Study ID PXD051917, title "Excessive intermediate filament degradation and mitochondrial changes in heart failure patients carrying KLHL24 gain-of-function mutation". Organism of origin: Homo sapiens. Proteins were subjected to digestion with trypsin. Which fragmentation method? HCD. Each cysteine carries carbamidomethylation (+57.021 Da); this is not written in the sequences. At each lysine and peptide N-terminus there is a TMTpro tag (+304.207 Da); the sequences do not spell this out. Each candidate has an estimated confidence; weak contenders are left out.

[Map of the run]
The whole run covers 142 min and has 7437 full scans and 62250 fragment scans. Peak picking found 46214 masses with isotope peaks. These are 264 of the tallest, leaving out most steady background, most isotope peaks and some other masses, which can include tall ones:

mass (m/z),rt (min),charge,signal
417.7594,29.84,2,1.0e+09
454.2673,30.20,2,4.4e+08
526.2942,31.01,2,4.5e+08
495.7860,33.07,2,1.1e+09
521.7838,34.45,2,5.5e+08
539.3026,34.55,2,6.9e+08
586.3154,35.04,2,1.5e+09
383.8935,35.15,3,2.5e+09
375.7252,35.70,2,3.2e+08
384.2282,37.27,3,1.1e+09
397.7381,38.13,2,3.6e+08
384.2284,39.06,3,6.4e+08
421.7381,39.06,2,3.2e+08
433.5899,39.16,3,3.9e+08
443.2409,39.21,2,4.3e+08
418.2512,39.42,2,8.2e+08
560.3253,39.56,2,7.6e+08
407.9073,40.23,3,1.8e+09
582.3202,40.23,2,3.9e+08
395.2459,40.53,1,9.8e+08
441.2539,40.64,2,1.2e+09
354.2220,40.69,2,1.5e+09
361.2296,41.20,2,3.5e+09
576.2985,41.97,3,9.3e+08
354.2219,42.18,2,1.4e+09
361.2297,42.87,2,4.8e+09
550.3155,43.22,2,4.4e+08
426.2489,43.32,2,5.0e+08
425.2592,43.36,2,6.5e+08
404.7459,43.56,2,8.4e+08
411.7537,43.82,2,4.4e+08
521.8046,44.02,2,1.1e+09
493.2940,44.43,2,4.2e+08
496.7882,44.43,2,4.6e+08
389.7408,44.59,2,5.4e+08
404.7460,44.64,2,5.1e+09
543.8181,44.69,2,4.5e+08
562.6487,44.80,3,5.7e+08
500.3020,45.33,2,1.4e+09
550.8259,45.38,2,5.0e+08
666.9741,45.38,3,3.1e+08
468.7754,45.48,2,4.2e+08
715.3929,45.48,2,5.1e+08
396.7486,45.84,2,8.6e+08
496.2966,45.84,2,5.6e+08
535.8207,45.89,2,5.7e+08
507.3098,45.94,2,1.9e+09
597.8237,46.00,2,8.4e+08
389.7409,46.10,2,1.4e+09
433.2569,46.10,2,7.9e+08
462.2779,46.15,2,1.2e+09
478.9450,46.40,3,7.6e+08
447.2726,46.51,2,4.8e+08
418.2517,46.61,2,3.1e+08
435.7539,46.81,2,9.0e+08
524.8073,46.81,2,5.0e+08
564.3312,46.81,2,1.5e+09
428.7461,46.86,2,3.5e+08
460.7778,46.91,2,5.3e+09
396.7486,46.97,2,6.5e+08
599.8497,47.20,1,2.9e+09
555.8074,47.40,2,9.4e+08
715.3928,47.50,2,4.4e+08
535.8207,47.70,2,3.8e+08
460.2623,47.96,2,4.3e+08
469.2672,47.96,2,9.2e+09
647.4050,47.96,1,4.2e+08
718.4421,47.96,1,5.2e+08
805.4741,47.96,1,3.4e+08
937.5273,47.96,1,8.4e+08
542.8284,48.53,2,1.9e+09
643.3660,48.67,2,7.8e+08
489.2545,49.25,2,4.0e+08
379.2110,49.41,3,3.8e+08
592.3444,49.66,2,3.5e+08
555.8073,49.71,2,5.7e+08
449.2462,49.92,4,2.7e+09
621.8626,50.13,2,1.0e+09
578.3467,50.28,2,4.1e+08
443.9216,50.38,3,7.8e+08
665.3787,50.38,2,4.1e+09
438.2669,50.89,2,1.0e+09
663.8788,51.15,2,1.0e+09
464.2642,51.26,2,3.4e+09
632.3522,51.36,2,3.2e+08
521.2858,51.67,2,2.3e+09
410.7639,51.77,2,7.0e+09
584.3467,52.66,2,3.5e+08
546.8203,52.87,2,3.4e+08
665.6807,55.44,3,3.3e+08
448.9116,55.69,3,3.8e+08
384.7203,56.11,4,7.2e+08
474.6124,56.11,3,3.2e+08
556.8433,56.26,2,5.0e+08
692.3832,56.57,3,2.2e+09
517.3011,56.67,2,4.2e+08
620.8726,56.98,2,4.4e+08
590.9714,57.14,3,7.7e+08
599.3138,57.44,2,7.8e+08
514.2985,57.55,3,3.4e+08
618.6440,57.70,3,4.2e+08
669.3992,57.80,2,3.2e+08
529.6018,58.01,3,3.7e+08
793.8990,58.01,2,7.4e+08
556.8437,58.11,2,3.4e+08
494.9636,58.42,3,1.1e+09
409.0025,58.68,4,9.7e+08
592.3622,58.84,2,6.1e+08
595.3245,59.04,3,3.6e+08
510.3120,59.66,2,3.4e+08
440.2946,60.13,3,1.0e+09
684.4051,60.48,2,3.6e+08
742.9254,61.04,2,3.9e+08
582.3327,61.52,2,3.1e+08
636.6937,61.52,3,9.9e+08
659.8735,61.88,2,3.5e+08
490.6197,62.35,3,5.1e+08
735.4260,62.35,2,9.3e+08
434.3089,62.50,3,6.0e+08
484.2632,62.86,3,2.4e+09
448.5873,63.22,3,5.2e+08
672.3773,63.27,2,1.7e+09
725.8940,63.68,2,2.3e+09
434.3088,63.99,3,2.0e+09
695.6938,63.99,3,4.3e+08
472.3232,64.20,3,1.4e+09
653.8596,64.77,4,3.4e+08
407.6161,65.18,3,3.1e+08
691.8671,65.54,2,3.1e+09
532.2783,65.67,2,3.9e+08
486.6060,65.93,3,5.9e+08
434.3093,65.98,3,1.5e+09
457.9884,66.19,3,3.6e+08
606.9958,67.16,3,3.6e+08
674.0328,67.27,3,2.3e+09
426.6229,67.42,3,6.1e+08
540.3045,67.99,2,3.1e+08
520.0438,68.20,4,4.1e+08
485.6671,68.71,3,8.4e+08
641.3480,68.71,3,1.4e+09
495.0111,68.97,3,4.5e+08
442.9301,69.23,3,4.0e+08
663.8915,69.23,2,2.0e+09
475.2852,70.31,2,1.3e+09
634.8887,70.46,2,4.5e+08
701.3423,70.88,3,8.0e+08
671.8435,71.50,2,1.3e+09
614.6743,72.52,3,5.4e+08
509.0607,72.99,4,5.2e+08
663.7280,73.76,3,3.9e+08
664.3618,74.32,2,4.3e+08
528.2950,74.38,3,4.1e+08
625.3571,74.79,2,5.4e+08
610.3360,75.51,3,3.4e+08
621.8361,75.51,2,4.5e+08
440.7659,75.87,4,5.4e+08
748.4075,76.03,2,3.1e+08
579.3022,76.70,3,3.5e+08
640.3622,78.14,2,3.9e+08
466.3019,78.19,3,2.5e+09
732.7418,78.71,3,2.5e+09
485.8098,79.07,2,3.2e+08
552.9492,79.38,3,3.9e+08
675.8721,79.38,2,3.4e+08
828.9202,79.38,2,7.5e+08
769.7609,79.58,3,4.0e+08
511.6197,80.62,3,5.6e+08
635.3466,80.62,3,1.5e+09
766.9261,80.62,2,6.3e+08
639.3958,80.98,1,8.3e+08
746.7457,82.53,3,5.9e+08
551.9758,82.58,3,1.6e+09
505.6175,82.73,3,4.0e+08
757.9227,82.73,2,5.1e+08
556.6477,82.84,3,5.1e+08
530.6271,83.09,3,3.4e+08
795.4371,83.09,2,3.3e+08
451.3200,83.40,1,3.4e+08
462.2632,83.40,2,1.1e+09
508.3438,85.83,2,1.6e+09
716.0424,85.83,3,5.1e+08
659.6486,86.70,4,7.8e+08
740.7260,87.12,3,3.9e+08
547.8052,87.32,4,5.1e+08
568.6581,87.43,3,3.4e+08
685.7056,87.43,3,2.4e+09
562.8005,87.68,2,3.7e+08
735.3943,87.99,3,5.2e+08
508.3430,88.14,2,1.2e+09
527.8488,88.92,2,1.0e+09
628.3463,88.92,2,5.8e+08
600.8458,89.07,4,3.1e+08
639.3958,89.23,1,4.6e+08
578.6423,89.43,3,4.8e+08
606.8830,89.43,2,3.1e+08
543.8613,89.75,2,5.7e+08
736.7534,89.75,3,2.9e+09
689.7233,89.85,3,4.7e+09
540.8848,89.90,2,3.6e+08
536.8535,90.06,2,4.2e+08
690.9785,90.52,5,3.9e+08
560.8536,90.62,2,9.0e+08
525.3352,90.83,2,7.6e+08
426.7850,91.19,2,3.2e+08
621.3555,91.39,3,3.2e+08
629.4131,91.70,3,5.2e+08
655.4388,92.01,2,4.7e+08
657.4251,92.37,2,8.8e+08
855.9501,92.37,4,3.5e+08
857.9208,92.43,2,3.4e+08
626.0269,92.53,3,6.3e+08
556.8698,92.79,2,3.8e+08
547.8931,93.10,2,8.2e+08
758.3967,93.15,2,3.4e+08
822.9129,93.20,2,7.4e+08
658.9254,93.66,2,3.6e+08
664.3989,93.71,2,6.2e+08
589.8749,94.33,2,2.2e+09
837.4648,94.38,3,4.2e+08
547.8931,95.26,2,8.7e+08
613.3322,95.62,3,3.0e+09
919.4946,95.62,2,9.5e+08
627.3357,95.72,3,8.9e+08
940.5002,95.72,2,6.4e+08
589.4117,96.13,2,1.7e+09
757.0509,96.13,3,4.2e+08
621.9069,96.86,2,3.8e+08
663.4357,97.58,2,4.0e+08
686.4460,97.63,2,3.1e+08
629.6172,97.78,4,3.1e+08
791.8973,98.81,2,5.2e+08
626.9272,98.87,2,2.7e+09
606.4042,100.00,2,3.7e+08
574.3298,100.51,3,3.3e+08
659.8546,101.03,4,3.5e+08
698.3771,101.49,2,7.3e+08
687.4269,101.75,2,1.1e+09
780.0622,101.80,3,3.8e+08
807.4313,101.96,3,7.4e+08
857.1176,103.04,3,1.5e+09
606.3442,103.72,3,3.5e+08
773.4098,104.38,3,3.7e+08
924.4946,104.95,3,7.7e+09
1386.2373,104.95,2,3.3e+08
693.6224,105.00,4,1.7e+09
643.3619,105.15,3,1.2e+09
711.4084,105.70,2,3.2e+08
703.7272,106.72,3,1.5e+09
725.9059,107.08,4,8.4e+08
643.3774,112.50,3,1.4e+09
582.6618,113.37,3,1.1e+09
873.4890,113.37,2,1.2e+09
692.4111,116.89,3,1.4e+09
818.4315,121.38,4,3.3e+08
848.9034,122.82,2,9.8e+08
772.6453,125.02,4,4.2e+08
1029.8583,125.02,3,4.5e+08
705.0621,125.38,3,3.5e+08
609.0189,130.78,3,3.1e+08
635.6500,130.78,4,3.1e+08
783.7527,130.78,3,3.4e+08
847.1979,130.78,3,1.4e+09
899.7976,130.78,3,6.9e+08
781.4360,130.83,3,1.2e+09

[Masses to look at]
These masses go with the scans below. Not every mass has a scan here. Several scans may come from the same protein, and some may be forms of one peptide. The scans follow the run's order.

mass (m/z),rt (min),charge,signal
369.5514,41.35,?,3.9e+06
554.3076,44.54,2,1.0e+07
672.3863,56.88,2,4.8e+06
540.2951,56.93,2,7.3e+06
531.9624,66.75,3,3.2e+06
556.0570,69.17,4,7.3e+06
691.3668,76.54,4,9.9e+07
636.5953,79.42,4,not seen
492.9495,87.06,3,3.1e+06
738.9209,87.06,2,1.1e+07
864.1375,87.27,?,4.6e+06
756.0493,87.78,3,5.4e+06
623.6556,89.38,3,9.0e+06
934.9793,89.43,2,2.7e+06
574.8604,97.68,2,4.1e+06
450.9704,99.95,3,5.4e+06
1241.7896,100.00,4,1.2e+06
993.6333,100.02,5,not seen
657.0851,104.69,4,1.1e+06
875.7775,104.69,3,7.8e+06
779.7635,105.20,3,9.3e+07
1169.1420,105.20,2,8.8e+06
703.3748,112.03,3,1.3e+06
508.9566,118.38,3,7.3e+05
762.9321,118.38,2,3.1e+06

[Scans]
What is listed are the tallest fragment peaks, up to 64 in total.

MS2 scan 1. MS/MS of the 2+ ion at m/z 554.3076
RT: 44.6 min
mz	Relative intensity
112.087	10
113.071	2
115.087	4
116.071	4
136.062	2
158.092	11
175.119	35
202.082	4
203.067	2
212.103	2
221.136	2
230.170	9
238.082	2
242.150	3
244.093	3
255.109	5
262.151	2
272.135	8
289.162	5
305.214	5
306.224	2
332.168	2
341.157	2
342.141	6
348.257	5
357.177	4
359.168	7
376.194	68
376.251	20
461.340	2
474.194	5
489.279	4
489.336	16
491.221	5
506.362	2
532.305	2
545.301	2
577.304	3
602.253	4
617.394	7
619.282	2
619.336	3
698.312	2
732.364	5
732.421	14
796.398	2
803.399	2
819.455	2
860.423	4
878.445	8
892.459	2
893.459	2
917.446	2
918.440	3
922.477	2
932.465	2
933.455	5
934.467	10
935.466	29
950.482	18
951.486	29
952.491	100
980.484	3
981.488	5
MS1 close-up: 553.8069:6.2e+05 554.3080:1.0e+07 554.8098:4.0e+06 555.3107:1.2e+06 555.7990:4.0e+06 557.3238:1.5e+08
Ranked matches:
  ALQDSNR (almost certain)
Protein: Stalled ribosome sensor GCN1 (GCN1, Q92616)
Peak labels: {"175.119": "y1", "289.162": "y2", "376.194": "y3", "491.221": "y4", "619.282": "y5", "732.364": "y6", "376.251": "b1", "489.336": "b2", "617.394": "b3", "732.421": "b4", "819.455": "b5", "158.092": "y1-NH3", "272.135": "y2-NH3", "359.168": "y3-NH3", "474.194": "y4-NH3", "602.253": "y5-NH3", "348.257": "a1", "461.340": "a2", "545.301": "prec-H2O²⁺", "202.082": "int(SN)", "203.067": "int(DS)", "242.150": "int(LQ)", "244.093": "int(QD)", "357.177": "int(LQD)", "112.087": "immonium R-NH3", "305.214": "cleaved tag"}

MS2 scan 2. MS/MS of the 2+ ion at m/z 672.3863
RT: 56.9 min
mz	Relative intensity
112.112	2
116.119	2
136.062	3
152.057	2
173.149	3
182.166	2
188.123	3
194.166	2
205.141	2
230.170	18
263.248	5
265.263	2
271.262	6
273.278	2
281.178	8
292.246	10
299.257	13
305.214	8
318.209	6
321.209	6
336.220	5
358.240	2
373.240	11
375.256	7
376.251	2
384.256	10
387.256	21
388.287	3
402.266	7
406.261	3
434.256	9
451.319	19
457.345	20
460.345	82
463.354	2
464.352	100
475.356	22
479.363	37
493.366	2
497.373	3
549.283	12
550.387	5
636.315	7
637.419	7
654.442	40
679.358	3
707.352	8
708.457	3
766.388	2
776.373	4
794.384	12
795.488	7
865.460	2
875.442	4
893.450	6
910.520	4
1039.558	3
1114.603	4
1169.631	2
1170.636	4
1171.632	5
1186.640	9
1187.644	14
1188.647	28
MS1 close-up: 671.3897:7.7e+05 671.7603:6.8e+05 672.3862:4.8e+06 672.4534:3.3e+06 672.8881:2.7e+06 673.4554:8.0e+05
Ranked matches:
  EDSASVK (almost certain)
Protein: Synergin gamma (SYNRG, Q9UMZ2)
Peak labels: {"451.319": "y1", "550.387": "y2", "637.419": "y3", "708.457": "y4", "795.488": "y5", "910.520": "y6", "434.256": "b1", "549.283": "b2", "636.315": "b3", "707.352": "b4", "794.384": "b5", "893.450": "b6", "776.373": "b5-H2O", "875.442": "b6-H2O", "406.261": "a1", "679.358": "a4", "766.388": "a5", "865.460": "a6", "305.214": "cleaved tag"}

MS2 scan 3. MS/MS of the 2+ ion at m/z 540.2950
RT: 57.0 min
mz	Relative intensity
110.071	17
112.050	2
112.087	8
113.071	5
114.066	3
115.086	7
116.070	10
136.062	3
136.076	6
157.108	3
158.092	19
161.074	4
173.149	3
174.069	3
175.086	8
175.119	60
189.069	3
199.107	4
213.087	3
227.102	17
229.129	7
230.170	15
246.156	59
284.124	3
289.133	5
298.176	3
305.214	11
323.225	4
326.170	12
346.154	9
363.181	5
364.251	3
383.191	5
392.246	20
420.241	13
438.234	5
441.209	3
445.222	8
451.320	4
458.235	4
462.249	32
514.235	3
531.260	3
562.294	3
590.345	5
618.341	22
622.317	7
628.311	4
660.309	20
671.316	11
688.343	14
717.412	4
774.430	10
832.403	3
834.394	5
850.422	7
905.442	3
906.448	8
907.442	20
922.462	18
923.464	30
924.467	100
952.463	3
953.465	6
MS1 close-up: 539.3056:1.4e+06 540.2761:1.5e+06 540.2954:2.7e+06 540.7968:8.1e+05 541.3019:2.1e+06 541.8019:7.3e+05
Ranked matches:
  SPEVGMR (almost certain)
Protein: Stalled ribosome sensor GCN1 (GCN1, Q92616)
Peak labels: {"175.119": "y1", "363.181": "y3", "462.249": "y4", "688.343": "y6", "392.246": "b1", "618.341": "b3", "717.412": "b4", "774.430": "b5", "157.108": "y1-H2O", "158.092": "y1-NH3", "289.133": "y2-NH3", "346.154": "y3-NH3", "445.222": "y4-NH3", "671.316": "y6-NH3", "364.251": "a1", "590.345": "a3", "326.170": "int(PEV)", "383.191": "int(PEVG)", "514.235": "int(PEVGM)", "112.087": "immonium R-NH3", "305.214": "cleaved tag"}

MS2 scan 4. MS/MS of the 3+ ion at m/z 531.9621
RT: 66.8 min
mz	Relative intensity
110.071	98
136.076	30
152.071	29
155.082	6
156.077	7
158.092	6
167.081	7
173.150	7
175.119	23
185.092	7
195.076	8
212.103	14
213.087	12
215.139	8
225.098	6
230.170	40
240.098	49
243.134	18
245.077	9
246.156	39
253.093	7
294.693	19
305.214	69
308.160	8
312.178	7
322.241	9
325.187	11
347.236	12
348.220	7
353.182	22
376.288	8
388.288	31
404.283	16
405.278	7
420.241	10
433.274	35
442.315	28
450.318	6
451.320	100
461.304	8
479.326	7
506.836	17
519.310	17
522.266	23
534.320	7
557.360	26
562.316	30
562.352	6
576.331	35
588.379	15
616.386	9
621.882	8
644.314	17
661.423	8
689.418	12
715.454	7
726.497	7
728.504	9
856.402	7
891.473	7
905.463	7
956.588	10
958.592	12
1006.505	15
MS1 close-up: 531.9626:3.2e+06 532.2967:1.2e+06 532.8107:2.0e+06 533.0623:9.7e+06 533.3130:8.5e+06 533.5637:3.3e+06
Ranked matches:
  VDGLSDDHK (almost certain)
Protein: Ras-related GTP-binding protein C (RRAGC, Q9HB90) (or a close relative)
Peak labels: {"451.320": "y1", "588.379": "y2", "294.693": "y2²⁺", "905.463": "y5", "404.283": "b1", "519.310": "b2", "576.331": "b3", "689.418": "b4", "891.473": "b6", "1006.505": "b7", "376.288": "a1", "661.423": "a4", "110.071": "immonium H", "305.214": "cleaved tag"}

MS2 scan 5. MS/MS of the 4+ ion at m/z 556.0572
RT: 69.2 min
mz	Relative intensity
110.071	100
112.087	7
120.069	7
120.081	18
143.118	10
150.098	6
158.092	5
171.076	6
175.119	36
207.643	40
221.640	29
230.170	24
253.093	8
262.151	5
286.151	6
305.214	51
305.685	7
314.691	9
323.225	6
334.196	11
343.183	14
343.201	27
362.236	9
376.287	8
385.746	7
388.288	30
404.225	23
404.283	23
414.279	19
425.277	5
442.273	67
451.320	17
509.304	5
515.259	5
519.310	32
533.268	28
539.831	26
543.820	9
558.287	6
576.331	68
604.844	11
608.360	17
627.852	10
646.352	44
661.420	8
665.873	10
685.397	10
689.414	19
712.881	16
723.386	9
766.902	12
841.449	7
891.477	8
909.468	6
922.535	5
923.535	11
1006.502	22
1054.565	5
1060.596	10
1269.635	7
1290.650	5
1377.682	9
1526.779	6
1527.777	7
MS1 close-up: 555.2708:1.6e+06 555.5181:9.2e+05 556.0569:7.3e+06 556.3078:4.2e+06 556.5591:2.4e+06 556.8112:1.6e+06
Compared with scan 4, the neutral mass is about 627.34 Da heavier. Shared peaks include scan 4's b1, b2, b3, b4, b6 and b7. Moved by the same mass, divided by the ion's charge: that scan's y2²⁺ to 608.360 (y7²⁺ here).
Ranked matches:
  VDGLSDDHKIETQR (almost certain)
Protein: Ras-related GTP-binding protein C (RRAGC, Q9HB90) (or a close relative)
Peak labels: {"175.119": "y1", "404.225": "y3", "533.268": "y4", "646.352": "y5", "539.831": "y6²⁺", "608.360": "y7²⁺", "665.873": "y8²⁺", "723.386": "y9²⁺", "766.902": "y10²⁺", "909.468": "y13²⁺", "404.283": "b1", "519.310": "b2", "576.331": "b3", "689.414": "b4", "891.477": "b6", "1006.502": "b7", "158.092": "y1-NH3", "286.151": "y2-NH3", "515.259": "y4-H2O", "376.287": "a1", "661.420": "a4", "253.093": "int(DH)", "685.397": "int(DHK)", "110.071": "immonium H", "112.087": "immonium R-NH3", "305.214": "cleaved tag"}

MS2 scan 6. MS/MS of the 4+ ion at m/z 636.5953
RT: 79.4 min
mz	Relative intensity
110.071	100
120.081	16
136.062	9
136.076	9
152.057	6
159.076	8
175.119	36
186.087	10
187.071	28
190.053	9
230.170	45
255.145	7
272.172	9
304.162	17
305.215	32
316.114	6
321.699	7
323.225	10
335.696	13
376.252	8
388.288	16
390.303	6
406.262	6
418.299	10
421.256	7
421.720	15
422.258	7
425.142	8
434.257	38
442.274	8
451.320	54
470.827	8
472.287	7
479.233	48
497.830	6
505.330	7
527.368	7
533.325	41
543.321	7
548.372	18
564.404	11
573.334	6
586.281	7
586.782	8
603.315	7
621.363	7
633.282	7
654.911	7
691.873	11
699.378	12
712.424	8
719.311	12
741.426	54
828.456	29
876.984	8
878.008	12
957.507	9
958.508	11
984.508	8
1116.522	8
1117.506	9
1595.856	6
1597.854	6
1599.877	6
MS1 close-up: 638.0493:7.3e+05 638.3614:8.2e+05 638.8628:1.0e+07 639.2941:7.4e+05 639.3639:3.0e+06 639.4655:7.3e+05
Ranked matches: unassigned

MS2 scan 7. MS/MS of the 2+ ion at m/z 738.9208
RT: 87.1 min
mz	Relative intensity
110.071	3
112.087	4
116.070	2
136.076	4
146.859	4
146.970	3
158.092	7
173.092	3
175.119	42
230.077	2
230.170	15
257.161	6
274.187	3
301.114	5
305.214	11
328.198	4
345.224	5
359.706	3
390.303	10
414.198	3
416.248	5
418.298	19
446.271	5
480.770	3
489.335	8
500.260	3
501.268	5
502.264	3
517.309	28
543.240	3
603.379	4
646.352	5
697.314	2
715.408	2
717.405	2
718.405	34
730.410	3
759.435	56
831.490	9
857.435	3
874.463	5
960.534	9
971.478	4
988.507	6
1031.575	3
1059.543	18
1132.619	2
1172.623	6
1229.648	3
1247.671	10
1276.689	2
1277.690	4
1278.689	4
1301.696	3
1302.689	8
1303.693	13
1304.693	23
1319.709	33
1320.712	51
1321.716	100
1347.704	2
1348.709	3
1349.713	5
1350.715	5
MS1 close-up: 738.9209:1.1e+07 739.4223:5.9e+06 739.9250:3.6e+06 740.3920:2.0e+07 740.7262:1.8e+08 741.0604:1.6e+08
Ranked matches:
  LANDIEATAVR (almost certain)
Protein: GDH/6PGL endoplasmic bifunctional protein (H6PD, O95479)
Peak labels: {"175.119": "y1", "274.187": "y2", "345.224": "y3", "446.271": "y4", "517.309": "y5", "646.352": "y6", "759.435": "y7", "874.463": "y8", "988.507": "y9", "1059.543": "y10", "418.298": "b1", "489.335": "b2", "603.379": "b3", "718.405": "b4", "831.490": "b5", "960.534": "b6", "1031.575": "b7", "1132.619": "b8", "158.092": "y1-NH3", "257.161": "y2-NH3", "328.198": "y3-NH3", "857.435": "y8-NH3", "971.478": "y9-NH3", "390.303": "a1", "730.410": "prec-NH3²⁺", "173.092": "int(AT)", "230.077": "int(ND)", "301.114": "int(AND)", "414.198": "int(ANDI)", "112.087": "immonium R-NH3", "305.214": "cleaved tag"}

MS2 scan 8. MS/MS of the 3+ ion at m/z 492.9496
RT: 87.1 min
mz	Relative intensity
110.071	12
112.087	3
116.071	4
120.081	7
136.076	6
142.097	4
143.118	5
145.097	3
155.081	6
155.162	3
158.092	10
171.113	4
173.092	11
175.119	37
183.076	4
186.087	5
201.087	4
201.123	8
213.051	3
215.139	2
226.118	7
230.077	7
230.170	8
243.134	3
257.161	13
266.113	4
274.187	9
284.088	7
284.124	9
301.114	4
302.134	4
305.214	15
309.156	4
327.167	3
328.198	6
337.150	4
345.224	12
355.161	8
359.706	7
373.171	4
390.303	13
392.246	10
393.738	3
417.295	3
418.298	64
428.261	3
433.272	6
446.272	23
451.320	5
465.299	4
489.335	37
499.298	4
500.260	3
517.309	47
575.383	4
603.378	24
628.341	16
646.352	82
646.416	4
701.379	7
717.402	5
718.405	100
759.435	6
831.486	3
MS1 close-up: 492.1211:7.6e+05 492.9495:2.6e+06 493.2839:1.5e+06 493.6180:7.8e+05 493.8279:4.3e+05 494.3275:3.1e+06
The same neutral mass as scan 7, at another charge and at about the same time. Recurring here: scan 7's b5, y1, y2, y3, y4, y5, y6 and y7.
Ranked matches:
  LANDIEATAVR (almost certain)
Protein: GDH/6PGL endoplasmic bifunctional protein (H6PD, O95479)
Peak labels: {"175.119": "y1", "274.187": "y2", "345.224": "y3", "446.272": "y4", "517.309": "y5", "646.352": "y6", "759.435": "y7", "418.298": "b1", "489.335": "b2", "603.378": "b3", "718.405": "b4", "831.486": "b5", "158.092": "y1-NH3", "257.161": "y2-NH3", "328.198": "y3-NH3", "428.261": "y4-H2O", "499.298": "y5-H2O", "628.341": "y6-H2O", "701.379": "b4-NH3", "390.303": "a1", "575.383": "a3", "143.118": "int(AV-CO)", "145.097": "int(AT-CO)", "155.081": "int(AT-H2O)", "171.113": "int(AV)", "173.092": "int(AT)", "183.076": "int(EA-H2O)", "186.087": "int(AN)", "201.087": "int(EA)", "215.139": "int(IE-CO)", "230.077": "int(ND)", "243.134": "int(IE)", "284.124": "int(EAT-H2O)", "301.114": "int(AND)", "302.134": "int(EAT)", "373.171": "int(EATA)", "112.087": "immonium R-NH3", "305.214": "cleaved tag"}

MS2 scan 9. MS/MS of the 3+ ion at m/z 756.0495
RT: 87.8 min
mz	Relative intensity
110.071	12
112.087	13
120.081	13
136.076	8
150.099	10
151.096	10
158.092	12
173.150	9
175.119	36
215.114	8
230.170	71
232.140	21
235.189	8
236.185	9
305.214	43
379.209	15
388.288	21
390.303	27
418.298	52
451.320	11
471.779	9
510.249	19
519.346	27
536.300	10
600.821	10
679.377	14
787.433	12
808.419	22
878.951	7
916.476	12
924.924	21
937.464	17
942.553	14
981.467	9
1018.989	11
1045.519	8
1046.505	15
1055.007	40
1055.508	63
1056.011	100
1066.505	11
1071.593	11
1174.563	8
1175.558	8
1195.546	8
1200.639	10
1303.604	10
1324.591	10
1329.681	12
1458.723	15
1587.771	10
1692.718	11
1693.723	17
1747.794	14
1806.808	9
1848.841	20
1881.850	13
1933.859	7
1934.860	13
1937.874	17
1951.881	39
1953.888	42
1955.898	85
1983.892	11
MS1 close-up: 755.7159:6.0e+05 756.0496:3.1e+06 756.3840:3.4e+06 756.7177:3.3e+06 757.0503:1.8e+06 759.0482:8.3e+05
Ranked matches:
  LTCEEEEEKMFGR (almost certain)
Protein: SWI/SNF-related matrix-associated actin-dependent regulator of chromatin subfamily A member 4 (SMARCA4, P51532)
Peak labels: {"175.119": "y1", "232.140": "y2", "379.209": "y3", "510.249": "y4", "942.553": "y5", "471.779": "y5²⁺", "1071.593": "y6", "536.300": "y6²⁺", "1200.639": "y7", "600.821": "y7²⁺", "1329.681": "y8", "1458.723": "y9", "1587.771": "y10", "1747.794": "y11", "1848.841": "y12", "924.924": "y12²⁺", "418.298": "b1", "519.346": "b2", "679.377": "b3", "808.419": "b4", "937.464": "b5", "1066.505": "b6", "1195.546": "b7", "1324.591": "b8", "878.951": "b9²⁺", "1046.505": "b12²⁺", "158.092": "y1-NH3", "215.114": "y2-NH3", "390.303": "a1", "112.087": "immonium R-NH3", "120.081": "immonium F", "305.214": "cleaved tag"}

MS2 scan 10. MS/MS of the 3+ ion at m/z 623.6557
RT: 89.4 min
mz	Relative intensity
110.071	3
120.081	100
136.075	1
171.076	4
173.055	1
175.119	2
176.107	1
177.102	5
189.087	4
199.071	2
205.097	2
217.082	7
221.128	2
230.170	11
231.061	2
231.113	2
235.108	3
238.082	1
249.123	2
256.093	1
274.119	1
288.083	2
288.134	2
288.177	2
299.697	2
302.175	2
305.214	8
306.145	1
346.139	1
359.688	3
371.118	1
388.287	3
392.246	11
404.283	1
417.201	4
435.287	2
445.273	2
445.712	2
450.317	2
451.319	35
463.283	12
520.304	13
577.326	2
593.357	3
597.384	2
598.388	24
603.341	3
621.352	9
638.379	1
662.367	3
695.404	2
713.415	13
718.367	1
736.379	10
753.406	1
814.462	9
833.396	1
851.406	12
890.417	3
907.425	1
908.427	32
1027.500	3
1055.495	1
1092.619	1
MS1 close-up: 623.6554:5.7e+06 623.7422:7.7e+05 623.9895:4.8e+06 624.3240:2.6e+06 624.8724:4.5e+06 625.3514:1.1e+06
Ranked matches:
  SAGTDDGFTDFK (almost certain)
Protein: Synergin gamma (SYNRG, Q9UMZ2)
Peak labels: {"451.319": "y1", "598.388": "y2", "299.697": "y2²⁺", "713.415": "y3", "814.462": "y4", "392.246": "b1", "463.283": "b2", "520.304": "b3", "621.352": "b4", "736.379": "b5", "851.406": "b6", "908.427": "b7", "1055.495": "b8", "695.404": "y3-H2O", "445.273": "b2-H2O", "603.341": "b4-H2O", "718.367": "b5-H2O", "833.396": "b6-H2O", "890.417": "b7-H2O", "435.287": "a2", "593.357": "a4", "1027.500": "a8", "173.055": "int(DG)", "177.102": "int(GF-CO)", "189.087": "int(TD-CO)", "199.071": "int(TD-H2O)", "205.097": "int(GF)", "217.082": "int(TD)", "221.128": "int(FT-CO)", "231.061": "int(DD)", "231.113": "int(FT-H2O)", "249.123": "int(FT)", "288.083": "int(DDG)", "288.134": "int(GFT-H2O)", "306.145": "int(GFT)", "120.081": "immonium F", "305.214": "cleaved tag"}

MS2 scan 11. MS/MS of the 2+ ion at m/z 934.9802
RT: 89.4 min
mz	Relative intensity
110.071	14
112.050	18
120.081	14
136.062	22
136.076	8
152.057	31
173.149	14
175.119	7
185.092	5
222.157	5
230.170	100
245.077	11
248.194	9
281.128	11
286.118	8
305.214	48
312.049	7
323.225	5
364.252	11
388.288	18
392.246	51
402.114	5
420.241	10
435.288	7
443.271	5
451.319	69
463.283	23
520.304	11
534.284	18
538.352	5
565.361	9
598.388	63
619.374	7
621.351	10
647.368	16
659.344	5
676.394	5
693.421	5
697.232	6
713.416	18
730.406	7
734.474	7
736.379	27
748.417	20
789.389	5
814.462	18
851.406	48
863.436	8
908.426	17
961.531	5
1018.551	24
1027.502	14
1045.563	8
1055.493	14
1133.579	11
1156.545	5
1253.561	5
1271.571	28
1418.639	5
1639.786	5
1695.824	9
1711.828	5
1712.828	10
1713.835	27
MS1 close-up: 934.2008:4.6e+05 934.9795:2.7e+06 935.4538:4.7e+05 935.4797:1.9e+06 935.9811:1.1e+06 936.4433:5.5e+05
Same neutral mass as scan 10, at another charge and at about the same time. The peaks in common include that scan's b5, b6, b7, b8, y1, y2, y3 and y4.
Ranked matches:
  SAGTDDGFTDFK (almost certain)
Protein: Synergin gamma (SYNRG, Q9UMZ2)
Peak labels: {"451.319": "y1", "598.388": "y2", "713.416": "y3", "814.462": "y4", "961.531": "y5", "1018.551": "y6", "1133.579": "y7", "392.246": "b1", "463.283": "b2", "520.304": "b3", "621.351": "b4", "736.379": "b5", "851.406": "b6", "908.426": "b7", "1055.493": "b8", "1156.545": "b9", "1271.571": "b10", "1418.639": "b11", "1253.561": "b10-H2O", "364.252": "a1", "435.288": "a2", "1027.502": "a8", "120.081": "immonium F", "305.214": "cleaved tag"}

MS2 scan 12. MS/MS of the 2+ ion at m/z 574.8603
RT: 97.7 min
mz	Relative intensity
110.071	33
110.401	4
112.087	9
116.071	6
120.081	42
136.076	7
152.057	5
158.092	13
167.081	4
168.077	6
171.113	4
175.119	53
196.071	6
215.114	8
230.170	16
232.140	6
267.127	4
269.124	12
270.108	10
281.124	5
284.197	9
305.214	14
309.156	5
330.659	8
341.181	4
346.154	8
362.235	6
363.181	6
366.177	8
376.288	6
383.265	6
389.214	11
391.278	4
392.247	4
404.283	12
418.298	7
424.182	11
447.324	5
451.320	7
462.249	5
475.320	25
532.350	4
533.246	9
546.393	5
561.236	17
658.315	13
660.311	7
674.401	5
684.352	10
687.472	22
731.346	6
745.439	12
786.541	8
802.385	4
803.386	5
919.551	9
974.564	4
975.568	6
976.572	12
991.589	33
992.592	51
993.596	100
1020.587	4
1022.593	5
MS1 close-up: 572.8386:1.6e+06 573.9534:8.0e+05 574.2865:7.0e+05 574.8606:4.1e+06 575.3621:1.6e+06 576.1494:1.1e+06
Ranked matches:
  VAVLVMGR (almost certain)
Protein: GDH/6PGL endoplasmic bifunctional protein (H6PD, O95479)
Peak labels: {"175.119": "y1", "232.140": "y2", "363.181": "y3", "462.249": "y4", "674.401": "y6", "745.439": "y7", "404.283": "b1", "475.320": "b2", "687.472": "b4", "786.541": "b5", "158.092": "y1-NH3", "215.114": "y2-NH3", "346.154": "y3-NH3", "376.288": "a1", "447.324": "a2", "546.393": "a3", "284.197": "int(AVL)", "383.265": "int(AVLV)", "112.087": "immonium R-NH3", "305.214": "cleaved tag"}

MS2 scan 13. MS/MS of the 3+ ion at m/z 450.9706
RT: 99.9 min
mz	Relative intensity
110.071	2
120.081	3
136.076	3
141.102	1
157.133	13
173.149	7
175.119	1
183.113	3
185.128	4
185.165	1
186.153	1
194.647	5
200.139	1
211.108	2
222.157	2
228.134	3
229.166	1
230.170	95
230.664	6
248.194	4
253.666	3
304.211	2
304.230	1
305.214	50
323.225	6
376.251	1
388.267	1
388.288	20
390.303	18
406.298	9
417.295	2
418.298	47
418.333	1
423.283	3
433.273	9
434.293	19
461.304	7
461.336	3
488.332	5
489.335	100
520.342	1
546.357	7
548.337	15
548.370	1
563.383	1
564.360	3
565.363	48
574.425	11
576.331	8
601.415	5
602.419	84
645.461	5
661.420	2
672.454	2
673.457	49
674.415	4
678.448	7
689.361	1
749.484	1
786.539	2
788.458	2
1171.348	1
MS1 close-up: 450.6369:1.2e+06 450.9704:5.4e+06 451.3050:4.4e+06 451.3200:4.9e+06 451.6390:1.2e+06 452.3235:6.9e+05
Ranked matches:
  LALALNK (about even)
  IALALNK (less likely)
These differ only by I and L, which have the same mass.
Protein: Stalled ribosome sensor GCN1 (GCN1, Q92616) (or a close relative)
Peak labels (top candidate): {"565.363": "y2", "678.448": "y3", "749.484": "y4", "418.298": "b1", "489.335": "b2", "602.419": "b3", "673.457": "b4", "786.539": "b5", "434.293": "y1-NH3", "548.337": "y2-NH3", "661.420": "y3-NH3", "390.303": "a1", "461.336": "a2", "574.425": "a3", "645.461": "a4", "157.133": "int(AL-CO)", "185.128": "int(AL)", "200.139": "int(LN-CO)", "228.134": "int(LN)", "305.214": "cleaved tag"}

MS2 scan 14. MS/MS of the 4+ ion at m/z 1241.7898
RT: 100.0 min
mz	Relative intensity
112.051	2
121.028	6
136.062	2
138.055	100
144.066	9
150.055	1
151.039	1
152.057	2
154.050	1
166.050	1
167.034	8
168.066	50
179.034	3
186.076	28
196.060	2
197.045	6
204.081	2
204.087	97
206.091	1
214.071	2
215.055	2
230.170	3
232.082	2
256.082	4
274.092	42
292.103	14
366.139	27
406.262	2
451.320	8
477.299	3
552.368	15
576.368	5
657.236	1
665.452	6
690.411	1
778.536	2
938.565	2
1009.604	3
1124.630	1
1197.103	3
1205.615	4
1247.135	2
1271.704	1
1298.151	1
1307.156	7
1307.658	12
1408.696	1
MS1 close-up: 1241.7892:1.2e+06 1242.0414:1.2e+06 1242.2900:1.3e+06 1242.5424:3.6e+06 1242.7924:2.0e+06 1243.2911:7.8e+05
Ranked matches:
  TAVNCSSDFDACLITK, glycosylated (about 2554 Da of glycan, composition uncertain) (highly likely)
Protein: CD59 glycoprotein (CD59, P13987)
Peak labels: {"451.320": "y1", "552.368": "y2", "665.452": "y3", "778.536": "y4", "938.565": "y5", "1009.604": "y6", "1124.630": "y7", "1271.704": "y8", "406.262": "b1", "477.299": "b2", "576.368": "b3", "690.411": "b4", "138.055": "HexNAc fragment", "144.066": "HexNAc fragment", "168.066": "HexNAc-2H2O", "186.076": "HexNAc-H2O", "204.087": "HexNAc", "274.092": "NeuAc-H2O", "292.103": "NeuAc", "366.139": "HexHexNAc", "657.236": "HexHexNAcNeuAc", "1205.615": "Y0²⁺", "1307.156": "Y1²⁺", "1408.696": "Y2²⁺", "1307.658": "Y1²⁺+i"}

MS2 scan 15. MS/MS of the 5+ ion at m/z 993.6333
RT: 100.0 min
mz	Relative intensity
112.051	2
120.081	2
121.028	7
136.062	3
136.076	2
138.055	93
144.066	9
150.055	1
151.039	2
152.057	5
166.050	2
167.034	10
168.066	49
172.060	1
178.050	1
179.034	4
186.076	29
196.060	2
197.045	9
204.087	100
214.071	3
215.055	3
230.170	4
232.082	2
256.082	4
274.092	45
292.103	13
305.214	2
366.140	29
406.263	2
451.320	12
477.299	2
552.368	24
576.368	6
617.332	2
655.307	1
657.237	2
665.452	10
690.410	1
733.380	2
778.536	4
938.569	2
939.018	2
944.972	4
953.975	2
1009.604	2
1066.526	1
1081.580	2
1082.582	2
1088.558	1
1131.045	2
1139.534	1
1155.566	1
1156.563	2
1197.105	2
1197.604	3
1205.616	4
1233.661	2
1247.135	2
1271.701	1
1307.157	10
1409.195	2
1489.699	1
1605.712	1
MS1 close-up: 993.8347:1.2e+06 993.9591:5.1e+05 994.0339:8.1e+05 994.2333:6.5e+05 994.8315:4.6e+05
Ranked matches:
  TAVNCSSDFDACLITK with an N-glycan of about 2554 Da, composition not settled (highly likely)
Protein: CD59 glycoprotein (CD59, P13987)
Peak labels: {"451.320": "y1", "552.368": "y2", "665.452": "y3", "778.536": "y4", "938.569": "y5", "1009.604": "y6", "1271.701": "y8", "406.263": "b1", "477.299": "b2", "576.368": "b3", "690.410": "b4", "1139.534": "b8", "138.055": "HexNAc fragment", "144.066": "HexNAc fragment", "168.066": "HexNAc-2H2O", "186.076": "HexNAc-H2O", "204.087": "HexNAc", "274.092": "NeuAc-H2O", "292.103": "NeuAc", "366.140": "HexHexNAc", "657.237": "HexHexNAcNeuAc", "1205.616": "Y0²⁺", "1307.157": "Y1²⁺", "120.081": "immonium F", "305.214": "cleaved tag"}

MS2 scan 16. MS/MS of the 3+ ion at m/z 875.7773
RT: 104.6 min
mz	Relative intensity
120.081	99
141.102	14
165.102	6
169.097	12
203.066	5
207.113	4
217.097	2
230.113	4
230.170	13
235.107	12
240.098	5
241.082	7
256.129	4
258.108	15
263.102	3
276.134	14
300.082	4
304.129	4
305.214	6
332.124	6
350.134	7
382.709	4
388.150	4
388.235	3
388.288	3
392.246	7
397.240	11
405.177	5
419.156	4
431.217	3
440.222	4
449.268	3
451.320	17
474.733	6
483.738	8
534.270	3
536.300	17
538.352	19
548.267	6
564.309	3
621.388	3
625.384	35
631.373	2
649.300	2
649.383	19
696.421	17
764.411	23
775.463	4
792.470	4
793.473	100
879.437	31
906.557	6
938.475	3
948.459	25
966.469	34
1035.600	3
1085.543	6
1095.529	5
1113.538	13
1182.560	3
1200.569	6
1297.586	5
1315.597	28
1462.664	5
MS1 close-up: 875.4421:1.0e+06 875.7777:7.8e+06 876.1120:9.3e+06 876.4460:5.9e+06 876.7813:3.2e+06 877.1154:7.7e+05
Ranked matches:
  SGSLDDSFSDFQELPASSK (almost certain)
Protein: Synergin gamma (SYNRG, Q9UMZ2)
Peak labels: {"451.320": "y1", "538.352": "y2", "625.384": "y3", "696.421": "y4", "793.473": "y5", "397.240": "y5²⁺", "906.557": "y6", "1035.600": "y7", "392.246": "b1", "449.268": "b2", "536.300": "b3", "649.383": "b4", "764.411": "b5", "879.437": "b6", "966.469": "b7", "1113.538": "b8", "1200.569": "b9", "1315.597": "b10", "1462.664": "b11", "775.463": "y5-H2O", "388.235": "y5-H2O²⁺", "631.373": "b4-H2O", "948.459": "b7-H2O", "1095.529": "b8-H2O", "1182.560": "b9-H2O", "1297.586": "b10-H2O", "621.388": "a4", "938.475": "a7", "1085.543": "a8", "141.102": "int(PA-CO)", "169.097": "int(PA)", "203.066": "int(DS)", "207.113": "int(SF-CO)", "217.097": "int(SF-H2O)", "230.113": "int(QE-CO)", "235.107": "int(SF)", "240.098": "int(QE-H2O)", "256.129": "int(PAS)", "258.108": "int(QE)", "263.102": "int(DF)", "276.134": "int(FQ)", "332.124": "int(DSF-H2O)", "350.134": "int(DSF)", "405.177": "int(FQE)", "120.081": "immonium F", "305.214": "cleaved tag"}

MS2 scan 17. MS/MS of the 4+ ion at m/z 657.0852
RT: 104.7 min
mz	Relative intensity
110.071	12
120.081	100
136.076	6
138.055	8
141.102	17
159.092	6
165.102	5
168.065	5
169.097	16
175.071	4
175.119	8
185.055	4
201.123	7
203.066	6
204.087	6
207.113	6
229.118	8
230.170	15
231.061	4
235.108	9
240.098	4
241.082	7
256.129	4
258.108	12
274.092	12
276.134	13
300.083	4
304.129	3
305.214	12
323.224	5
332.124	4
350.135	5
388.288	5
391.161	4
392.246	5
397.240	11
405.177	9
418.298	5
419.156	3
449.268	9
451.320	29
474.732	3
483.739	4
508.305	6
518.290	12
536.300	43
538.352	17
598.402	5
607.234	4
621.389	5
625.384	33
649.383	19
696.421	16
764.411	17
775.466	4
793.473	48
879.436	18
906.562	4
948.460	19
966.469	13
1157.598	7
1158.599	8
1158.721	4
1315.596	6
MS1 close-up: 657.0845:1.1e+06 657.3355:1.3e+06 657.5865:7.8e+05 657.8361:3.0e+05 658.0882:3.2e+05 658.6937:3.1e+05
Same neutral mass as scan 16, in a different charge state and at about the same time. Shared peaks include scan 16's b10, y1, y2, y3, y4, y5, y5²⁺ and y6.
Ranked matches:
  SGSLDDSFSDFQELPASSK (almost certain)
Protein: Synergin gamma (SYNRG, Q9UMZ2)
Peak labels: {"451.320": "y1", "538.352": "y2", "625.384": "y3", "696.421": "y4", "793.473": "y5", "397.240": "y5²⁺", "906.562": "y6", "392.246": "b1", "449.268": "b2", "536.300": "b3", "649.383": "b4", "764.411": "b5", "879.436": "b6", "966.469": "b7", "1315.596": "b10", "775.466": "y5-H2O", "518.290": "b3-H2O", "948.460": "b7-H2O", "508.305": "a3", "621.389": "a4", "141.102": "int(PA-CO)", "169.097": "int(PA)", "175.071": "int(SS)", "185.055": "int(DS-H2O)", "201.123": "int(SL)", "203.066": "int(DS)", "207.113": "int(SF-CO)", "229.118": "int(LD)", "231.061": "int(DD)", "235.108": "int(SF)", "240.098": "int(QE-H2O)", "256.129": "int(PAS)", "258.108": "int(QE)", "276.134": "int(FQ)", "332.124": "int(DSF-H2O)", "350.135": "int(DSF)", "391.161": "int(DFQ)", "405.177": "int(FQE)", "120.081": "immonium F", "305.214": "cleaved tag"}

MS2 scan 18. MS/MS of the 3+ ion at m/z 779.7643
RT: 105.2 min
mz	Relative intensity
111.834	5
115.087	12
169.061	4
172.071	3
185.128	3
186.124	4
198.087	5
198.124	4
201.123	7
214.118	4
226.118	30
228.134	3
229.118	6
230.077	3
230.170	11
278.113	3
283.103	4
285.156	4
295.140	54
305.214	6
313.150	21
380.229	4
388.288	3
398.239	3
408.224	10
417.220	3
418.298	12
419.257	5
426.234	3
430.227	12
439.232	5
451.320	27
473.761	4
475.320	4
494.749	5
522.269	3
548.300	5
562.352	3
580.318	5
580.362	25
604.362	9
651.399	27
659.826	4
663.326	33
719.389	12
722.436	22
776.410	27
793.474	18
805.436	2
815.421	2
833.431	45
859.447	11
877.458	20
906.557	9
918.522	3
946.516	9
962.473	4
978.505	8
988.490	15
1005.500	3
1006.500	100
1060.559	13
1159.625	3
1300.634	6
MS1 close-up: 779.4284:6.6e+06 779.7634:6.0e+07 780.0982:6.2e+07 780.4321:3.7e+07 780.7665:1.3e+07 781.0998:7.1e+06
Ranked matches:
  NEDITEPQSILAAAEK (almost certain)
Protein: Glutathione S-transferase kappa 1 (GSTK1, Q9Y2Q3)
Peak labels: {"451.320": "y1", "580.362": "y2", "651.399": "y3", "722.436": "y4", "793.474": "y5", "906.557": "y6", "419.257": "b1", "548.300": "b2", "663.326": "b3", "776.410": "b4", "877.458": "b5", "1006.500": "b6", "562.352": "y2-H2O", "859.447": "b5-H2O", "988.490": "b6-H2O", "1300.634": "b9-H2O", "978.505": "a6", "185.128": "int(LA)", "198.124": "int(PQ-CO)", "201.123": "int(SI)", "214.118": "int(AAA)", "226.118": "int(PQ)", "229.118": "int(DI)", "295.140": "int(PQS-H2O)", "313.150": "int(PQS)", "426.234": "int(PQSI)", "305.214": "cleaved tag"}

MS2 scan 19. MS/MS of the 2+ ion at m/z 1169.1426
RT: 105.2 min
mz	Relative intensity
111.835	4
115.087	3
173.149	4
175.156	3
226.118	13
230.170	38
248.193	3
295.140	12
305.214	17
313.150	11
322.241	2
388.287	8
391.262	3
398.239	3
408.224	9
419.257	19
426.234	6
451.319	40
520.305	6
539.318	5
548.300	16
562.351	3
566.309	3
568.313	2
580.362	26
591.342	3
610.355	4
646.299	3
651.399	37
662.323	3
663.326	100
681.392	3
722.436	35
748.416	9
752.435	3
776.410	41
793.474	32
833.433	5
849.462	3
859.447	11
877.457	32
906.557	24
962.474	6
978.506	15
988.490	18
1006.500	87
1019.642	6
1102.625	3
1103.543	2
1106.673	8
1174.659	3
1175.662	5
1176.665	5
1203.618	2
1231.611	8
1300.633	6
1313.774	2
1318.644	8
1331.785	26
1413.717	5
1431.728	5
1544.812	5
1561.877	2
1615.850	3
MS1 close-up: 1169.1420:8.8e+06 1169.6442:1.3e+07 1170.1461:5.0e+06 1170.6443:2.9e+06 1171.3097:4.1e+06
Same neutral mass as scan 18, at another charge and at about the same time. The peaks in common include that scan's b5, b6, y1, y2, y3, y4, y5 and y6.
Ranked matches:
  NEDITEPQSILAAAEK (almost certain)
Protein: Glutathione S-transferase kappa 1 (GSTK1, Q9Y2Q3)
Peak labels: {"451.319": "y1", "580.362": "y2", "651.399": "y3", "722.436": "y4", "793.474": "y5", "906.557": "y6", "1019.642": "y7", "1106.673": "y8", "1331.785": "y10", "1561.877": "y12", "419.257": "b1", "548.300": "b2", "663.326": "b3", "776.410": "b4", "877.457": "b5", "1006.500": "b6", "1103.543": "b7", "1231.611": "b8", "1318.644": "b9", "1431.728": "b10", "1544.812": "b11", "1615.850": "b12", "562.351": "y2-H2O", "1313.774": "y10-H2O", "646.299": "b3-NH3", "859.447": "b5-H2O", "988.490": "b6-H2O", "1300.633": "b9-H2O", "1413.717": "b10-H2O", "391.262": "a1", "520.305": "a2", "748.416": "a4", "849.462": "a5", "978.506": "a6", "1203.618": "a8", "226.118": "int(PQ)", "295.140": "int(PQS-H2O)", "313.150": "int(PQS)", "426.234": "int(PQSI)", "539.318": "int(PQSIL)", "610.355": "int(PQSILA)", "305.214": "cleaved tag"}

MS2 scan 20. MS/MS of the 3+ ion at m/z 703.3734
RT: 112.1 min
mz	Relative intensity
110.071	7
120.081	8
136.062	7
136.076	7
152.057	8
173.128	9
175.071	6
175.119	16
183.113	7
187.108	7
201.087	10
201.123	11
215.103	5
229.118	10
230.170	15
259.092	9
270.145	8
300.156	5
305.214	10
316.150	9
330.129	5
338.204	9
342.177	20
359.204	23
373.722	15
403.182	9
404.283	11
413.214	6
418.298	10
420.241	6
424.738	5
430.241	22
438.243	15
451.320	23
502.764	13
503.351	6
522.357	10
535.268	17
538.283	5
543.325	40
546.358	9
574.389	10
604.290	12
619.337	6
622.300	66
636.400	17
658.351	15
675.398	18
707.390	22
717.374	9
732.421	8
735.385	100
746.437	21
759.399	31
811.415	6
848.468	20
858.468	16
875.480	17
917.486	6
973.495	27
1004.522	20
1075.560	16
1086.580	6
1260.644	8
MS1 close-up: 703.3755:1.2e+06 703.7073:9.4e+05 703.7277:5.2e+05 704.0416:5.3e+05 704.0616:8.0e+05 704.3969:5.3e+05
Ranked matches:
  DDSIISSLDVTDIAPSR (almost certain)
Protein: DNA repair protein XRCC4 (XRCC4, Q13426)
Peak labels: {"175.119": "y1", "359.204": "y3", "430.241": "y4", "543.325": "y5", "658.351": "y6", "759.399": "y7", "858.468": "y8", "973.495": "y9", "1086.580": "y10", "1260.644": "y12", "420.241": "b1", "535.268": "b2", "622.300": "b3", "735.385": "b4", "848.468": "b5", "342.177": "y3-NH3", "413.214": "y4-NH3", "604.290": "b3-H2O", "717.374": "b4-H2O", "917.486": "b6-H2O", "1004.522": "b7-H2O", "707.390": "a4", "173.128": "int(SI-CO)", "175.071": "int(SS)", "183.113": "int(SI-H2O)", "187.108": "int(DV-CO)", "201.123": "int(SI)", "215.103": "int(DV)", "229.118": "int(LD)", "300.156": "int(DIA)", "316.150": "int(DSI)", "403.182": "int(SSLD)", "305.214": "cleaved tag"}
Looks chimeric with: LQEAEEAVEAVNAK, 3+, precursor 703.73. Ions: y1 451.320, y2 522.357, b2 546.358, y3 636.400, b3 675.398, b4 746.437, b5 875.480, b7 1075.560

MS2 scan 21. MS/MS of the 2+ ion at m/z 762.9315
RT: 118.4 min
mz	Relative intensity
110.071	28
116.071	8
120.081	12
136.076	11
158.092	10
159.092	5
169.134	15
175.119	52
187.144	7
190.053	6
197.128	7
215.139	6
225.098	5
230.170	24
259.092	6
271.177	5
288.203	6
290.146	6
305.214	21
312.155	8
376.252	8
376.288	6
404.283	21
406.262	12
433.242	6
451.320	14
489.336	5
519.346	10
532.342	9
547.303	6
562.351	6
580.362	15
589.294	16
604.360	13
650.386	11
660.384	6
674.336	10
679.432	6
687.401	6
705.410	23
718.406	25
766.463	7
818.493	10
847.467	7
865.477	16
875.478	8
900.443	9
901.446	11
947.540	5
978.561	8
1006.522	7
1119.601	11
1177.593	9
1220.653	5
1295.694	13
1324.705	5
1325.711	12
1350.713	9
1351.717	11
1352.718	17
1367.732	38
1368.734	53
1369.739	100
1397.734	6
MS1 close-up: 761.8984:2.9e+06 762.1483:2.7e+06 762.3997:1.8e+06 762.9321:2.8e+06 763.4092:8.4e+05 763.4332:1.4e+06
Ranked matches:
  TLMNTIMQLR (almost certain)
Protein: SWI/SNF-related matrix-associated actin-dependent regulator of chromatin subfamily A member 4 (SMARCA4, P51532) (or a close relative)
Peak labels: {"175.119": "y1", "288.203": "y2", "547.303": "y4", "660.384": "y5", "875.478": "y7", "1006.522": "y8", "1119.601": "y9", "406.262": "b1", "519.346": "b2", "650.386": "b3", "865.477": "b5", "978.561": "b6", "158.092": "y1-NH3", "271.177": "y2-NH3", "847.467": "b5-H2O", "305.214": "cleaved tag"}
Looks chimeric with: ALDTLEDDMTISVEK, 3+, precursor 763.41. Ions: y1 451.320, b2 489.336, y2 580.362, b3 604.360, y3 679.432, b4 705.410, y4 766.463, b5 818.493, b6 947.540, b8 1177.593

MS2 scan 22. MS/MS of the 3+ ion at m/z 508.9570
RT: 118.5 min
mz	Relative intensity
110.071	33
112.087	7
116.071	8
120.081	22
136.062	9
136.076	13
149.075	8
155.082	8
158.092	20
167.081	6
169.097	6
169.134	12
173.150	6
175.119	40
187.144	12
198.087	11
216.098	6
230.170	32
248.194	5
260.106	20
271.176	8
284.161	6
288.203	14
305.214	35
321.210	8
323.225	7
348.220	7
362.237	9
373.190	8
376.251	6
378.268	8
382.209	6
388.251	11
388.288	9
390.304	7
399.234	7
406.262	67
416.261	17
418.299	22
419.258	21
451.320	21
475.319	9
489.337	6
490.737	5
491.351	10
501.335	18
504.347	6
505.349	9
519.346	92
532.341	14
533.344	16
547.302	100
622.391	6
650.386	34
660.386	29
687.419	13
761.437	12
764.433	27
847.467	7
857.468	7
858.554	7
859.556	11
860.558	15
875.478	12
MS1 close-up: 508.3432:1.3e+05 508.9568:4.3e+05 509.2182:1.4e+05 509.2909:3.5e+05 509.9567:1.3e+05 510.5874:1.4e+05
Same neutral mass as scan 21, at another charge and at about the same time. Recurring here: scan 21's b1, b2, b3, y1, y2, y4, y5 and y7.
Ranked matches:
  TLMNTIMQLR (almost certain)
Protein: SWI/SNF-related matrix-associated actin-dependent regulator of chromatin subfamily A member 4 (SMARCA4, P51532) (or a close relative)
Peak labels: {"175.119": "y1", "288.203": "y2", "416.261": "y3", "547.302": "y4", "660.386": "y5", "761.437": "y6", "875.478": "y7", "406.262": "b1", "519.346": "b2", "650.386": "b3", "764.433": "b4", "158.092": "y1-NH3", "271.176": "y2-NH3", "399.234": "y3-NH3", "857.468": "y7-H2O", "501.335": "b2-H2O", "847.467": "b5-H2O", "378.268": "a1", "491.351": "a2", "622.391": "a3", "198.087": "int(NT-H2O)", "216.098": "int(NT)", "260.106": "int(MQ)", "373.190": "int(IMQ)", "112.087": "immonium R-NH3", "305.214": "cleaved tag"}

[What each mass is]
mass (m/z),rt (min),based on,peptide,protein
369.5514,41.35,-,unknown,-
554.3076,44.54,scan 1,ALQDSNR,GCN1
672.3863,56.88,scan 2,EDSASVK,SYNRG
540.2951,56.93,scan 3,SPEVGMR,GCN1
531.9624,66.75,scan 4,VDGLSDDHK,RRAGC (or a close relative)
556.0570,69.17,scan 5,VDGLSDDHKIETQR,RRAGC (or a close relative)
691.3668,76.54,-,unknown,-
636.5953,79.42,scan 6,unknown,-
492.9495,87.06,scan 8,LANDIEATAVR,H6PD
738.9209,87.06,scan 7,LANDIEATAVR,H6PD
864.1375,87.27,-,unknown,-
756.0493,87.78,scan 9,LTCEEEEEKMFGR,SMARCA4
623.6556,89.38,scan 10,SAGTDDGFTDFK,SYNRG
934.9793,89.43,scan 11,SAGTDDGFTDFK,SYNRG
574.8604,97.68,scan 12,VAVLVMGR,H6PD
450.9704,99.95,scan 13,LALALNK (I or L uncertain),GCN1 (or a close relative)
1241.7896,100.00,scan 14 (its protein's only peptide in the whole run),"TAVNCSSDFDACLITK, glycosylated (about 2554 Da of glycan, composition uncertain)",CD59 (rests on one peptide)
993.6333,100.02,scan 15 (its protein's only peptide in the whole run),TAVNCSSDFDACLITK carrying about 2554 Da of N-glycan of unsettled composition,CD59 (rests on one peptide)
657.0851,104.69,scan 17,SGSLDDSFSDFQELPASSK,SYNRG
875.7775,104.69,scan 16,SGSLDDSFSDFQELPASSK,SYNRG
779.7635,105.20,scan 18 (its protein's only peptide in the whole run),NEDITEPQSILAAAEK,GSTK1 (rests on one peptide)
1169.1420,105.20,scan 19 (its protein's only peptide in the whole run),NEDITEPQSILAAAEK,GSTK1 (rests on one peptide)
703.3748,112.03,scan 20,DDSIISSLDVTDIAPSR,XRCC4
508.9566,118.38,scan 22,TLMNTIMQLR,SMARCA4 (or a close relative)
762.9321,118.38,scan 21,TLMNTIMQLR,SMARCA4 (or a close relative)

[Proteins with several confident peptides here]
- Scans 1, 3 and 13: 3 peptides of Stalled ribosome sensor GCN1 (GCN1, Q92616). These scans cover residues 1237-1243, 2162-2168 and 2355-2361 of its 2671 residues. 1 of the peptides could also come from a close relative.
- Scans 2, 10, 11, 16 and 17: 3 peptides of Synergin gamma (SYNRG, Q9UMZ2). These scans cover residues 467-485, 563-574 and 805-811 of its 1314 residues.
- Scans 4 and 5: 2 peptides of Ras-related GTP-binding protein C (RRAGC, Q9HB90). These scans cover residues 180-193 of its 399 residues. Each could also come from a close relative.
- Scans 7, 8 and 12: 2 peptides of GDH/6PGL endoplasmic bifunctional protein (H6PD, O95479). These scans cover residues 567-577 and 742-749 of its 791 residues.
- Scans 9, 21 and 22: 2 peptides of SWI/SNF-related matrix-associated actin-dependent regulator of chromatin subfamily A member 4 (SMARCA4, P51532). These scans cover residues 1034-1043 and 1357-1369 of its 1647 residues. 1 of the peptides could also come from a close relative.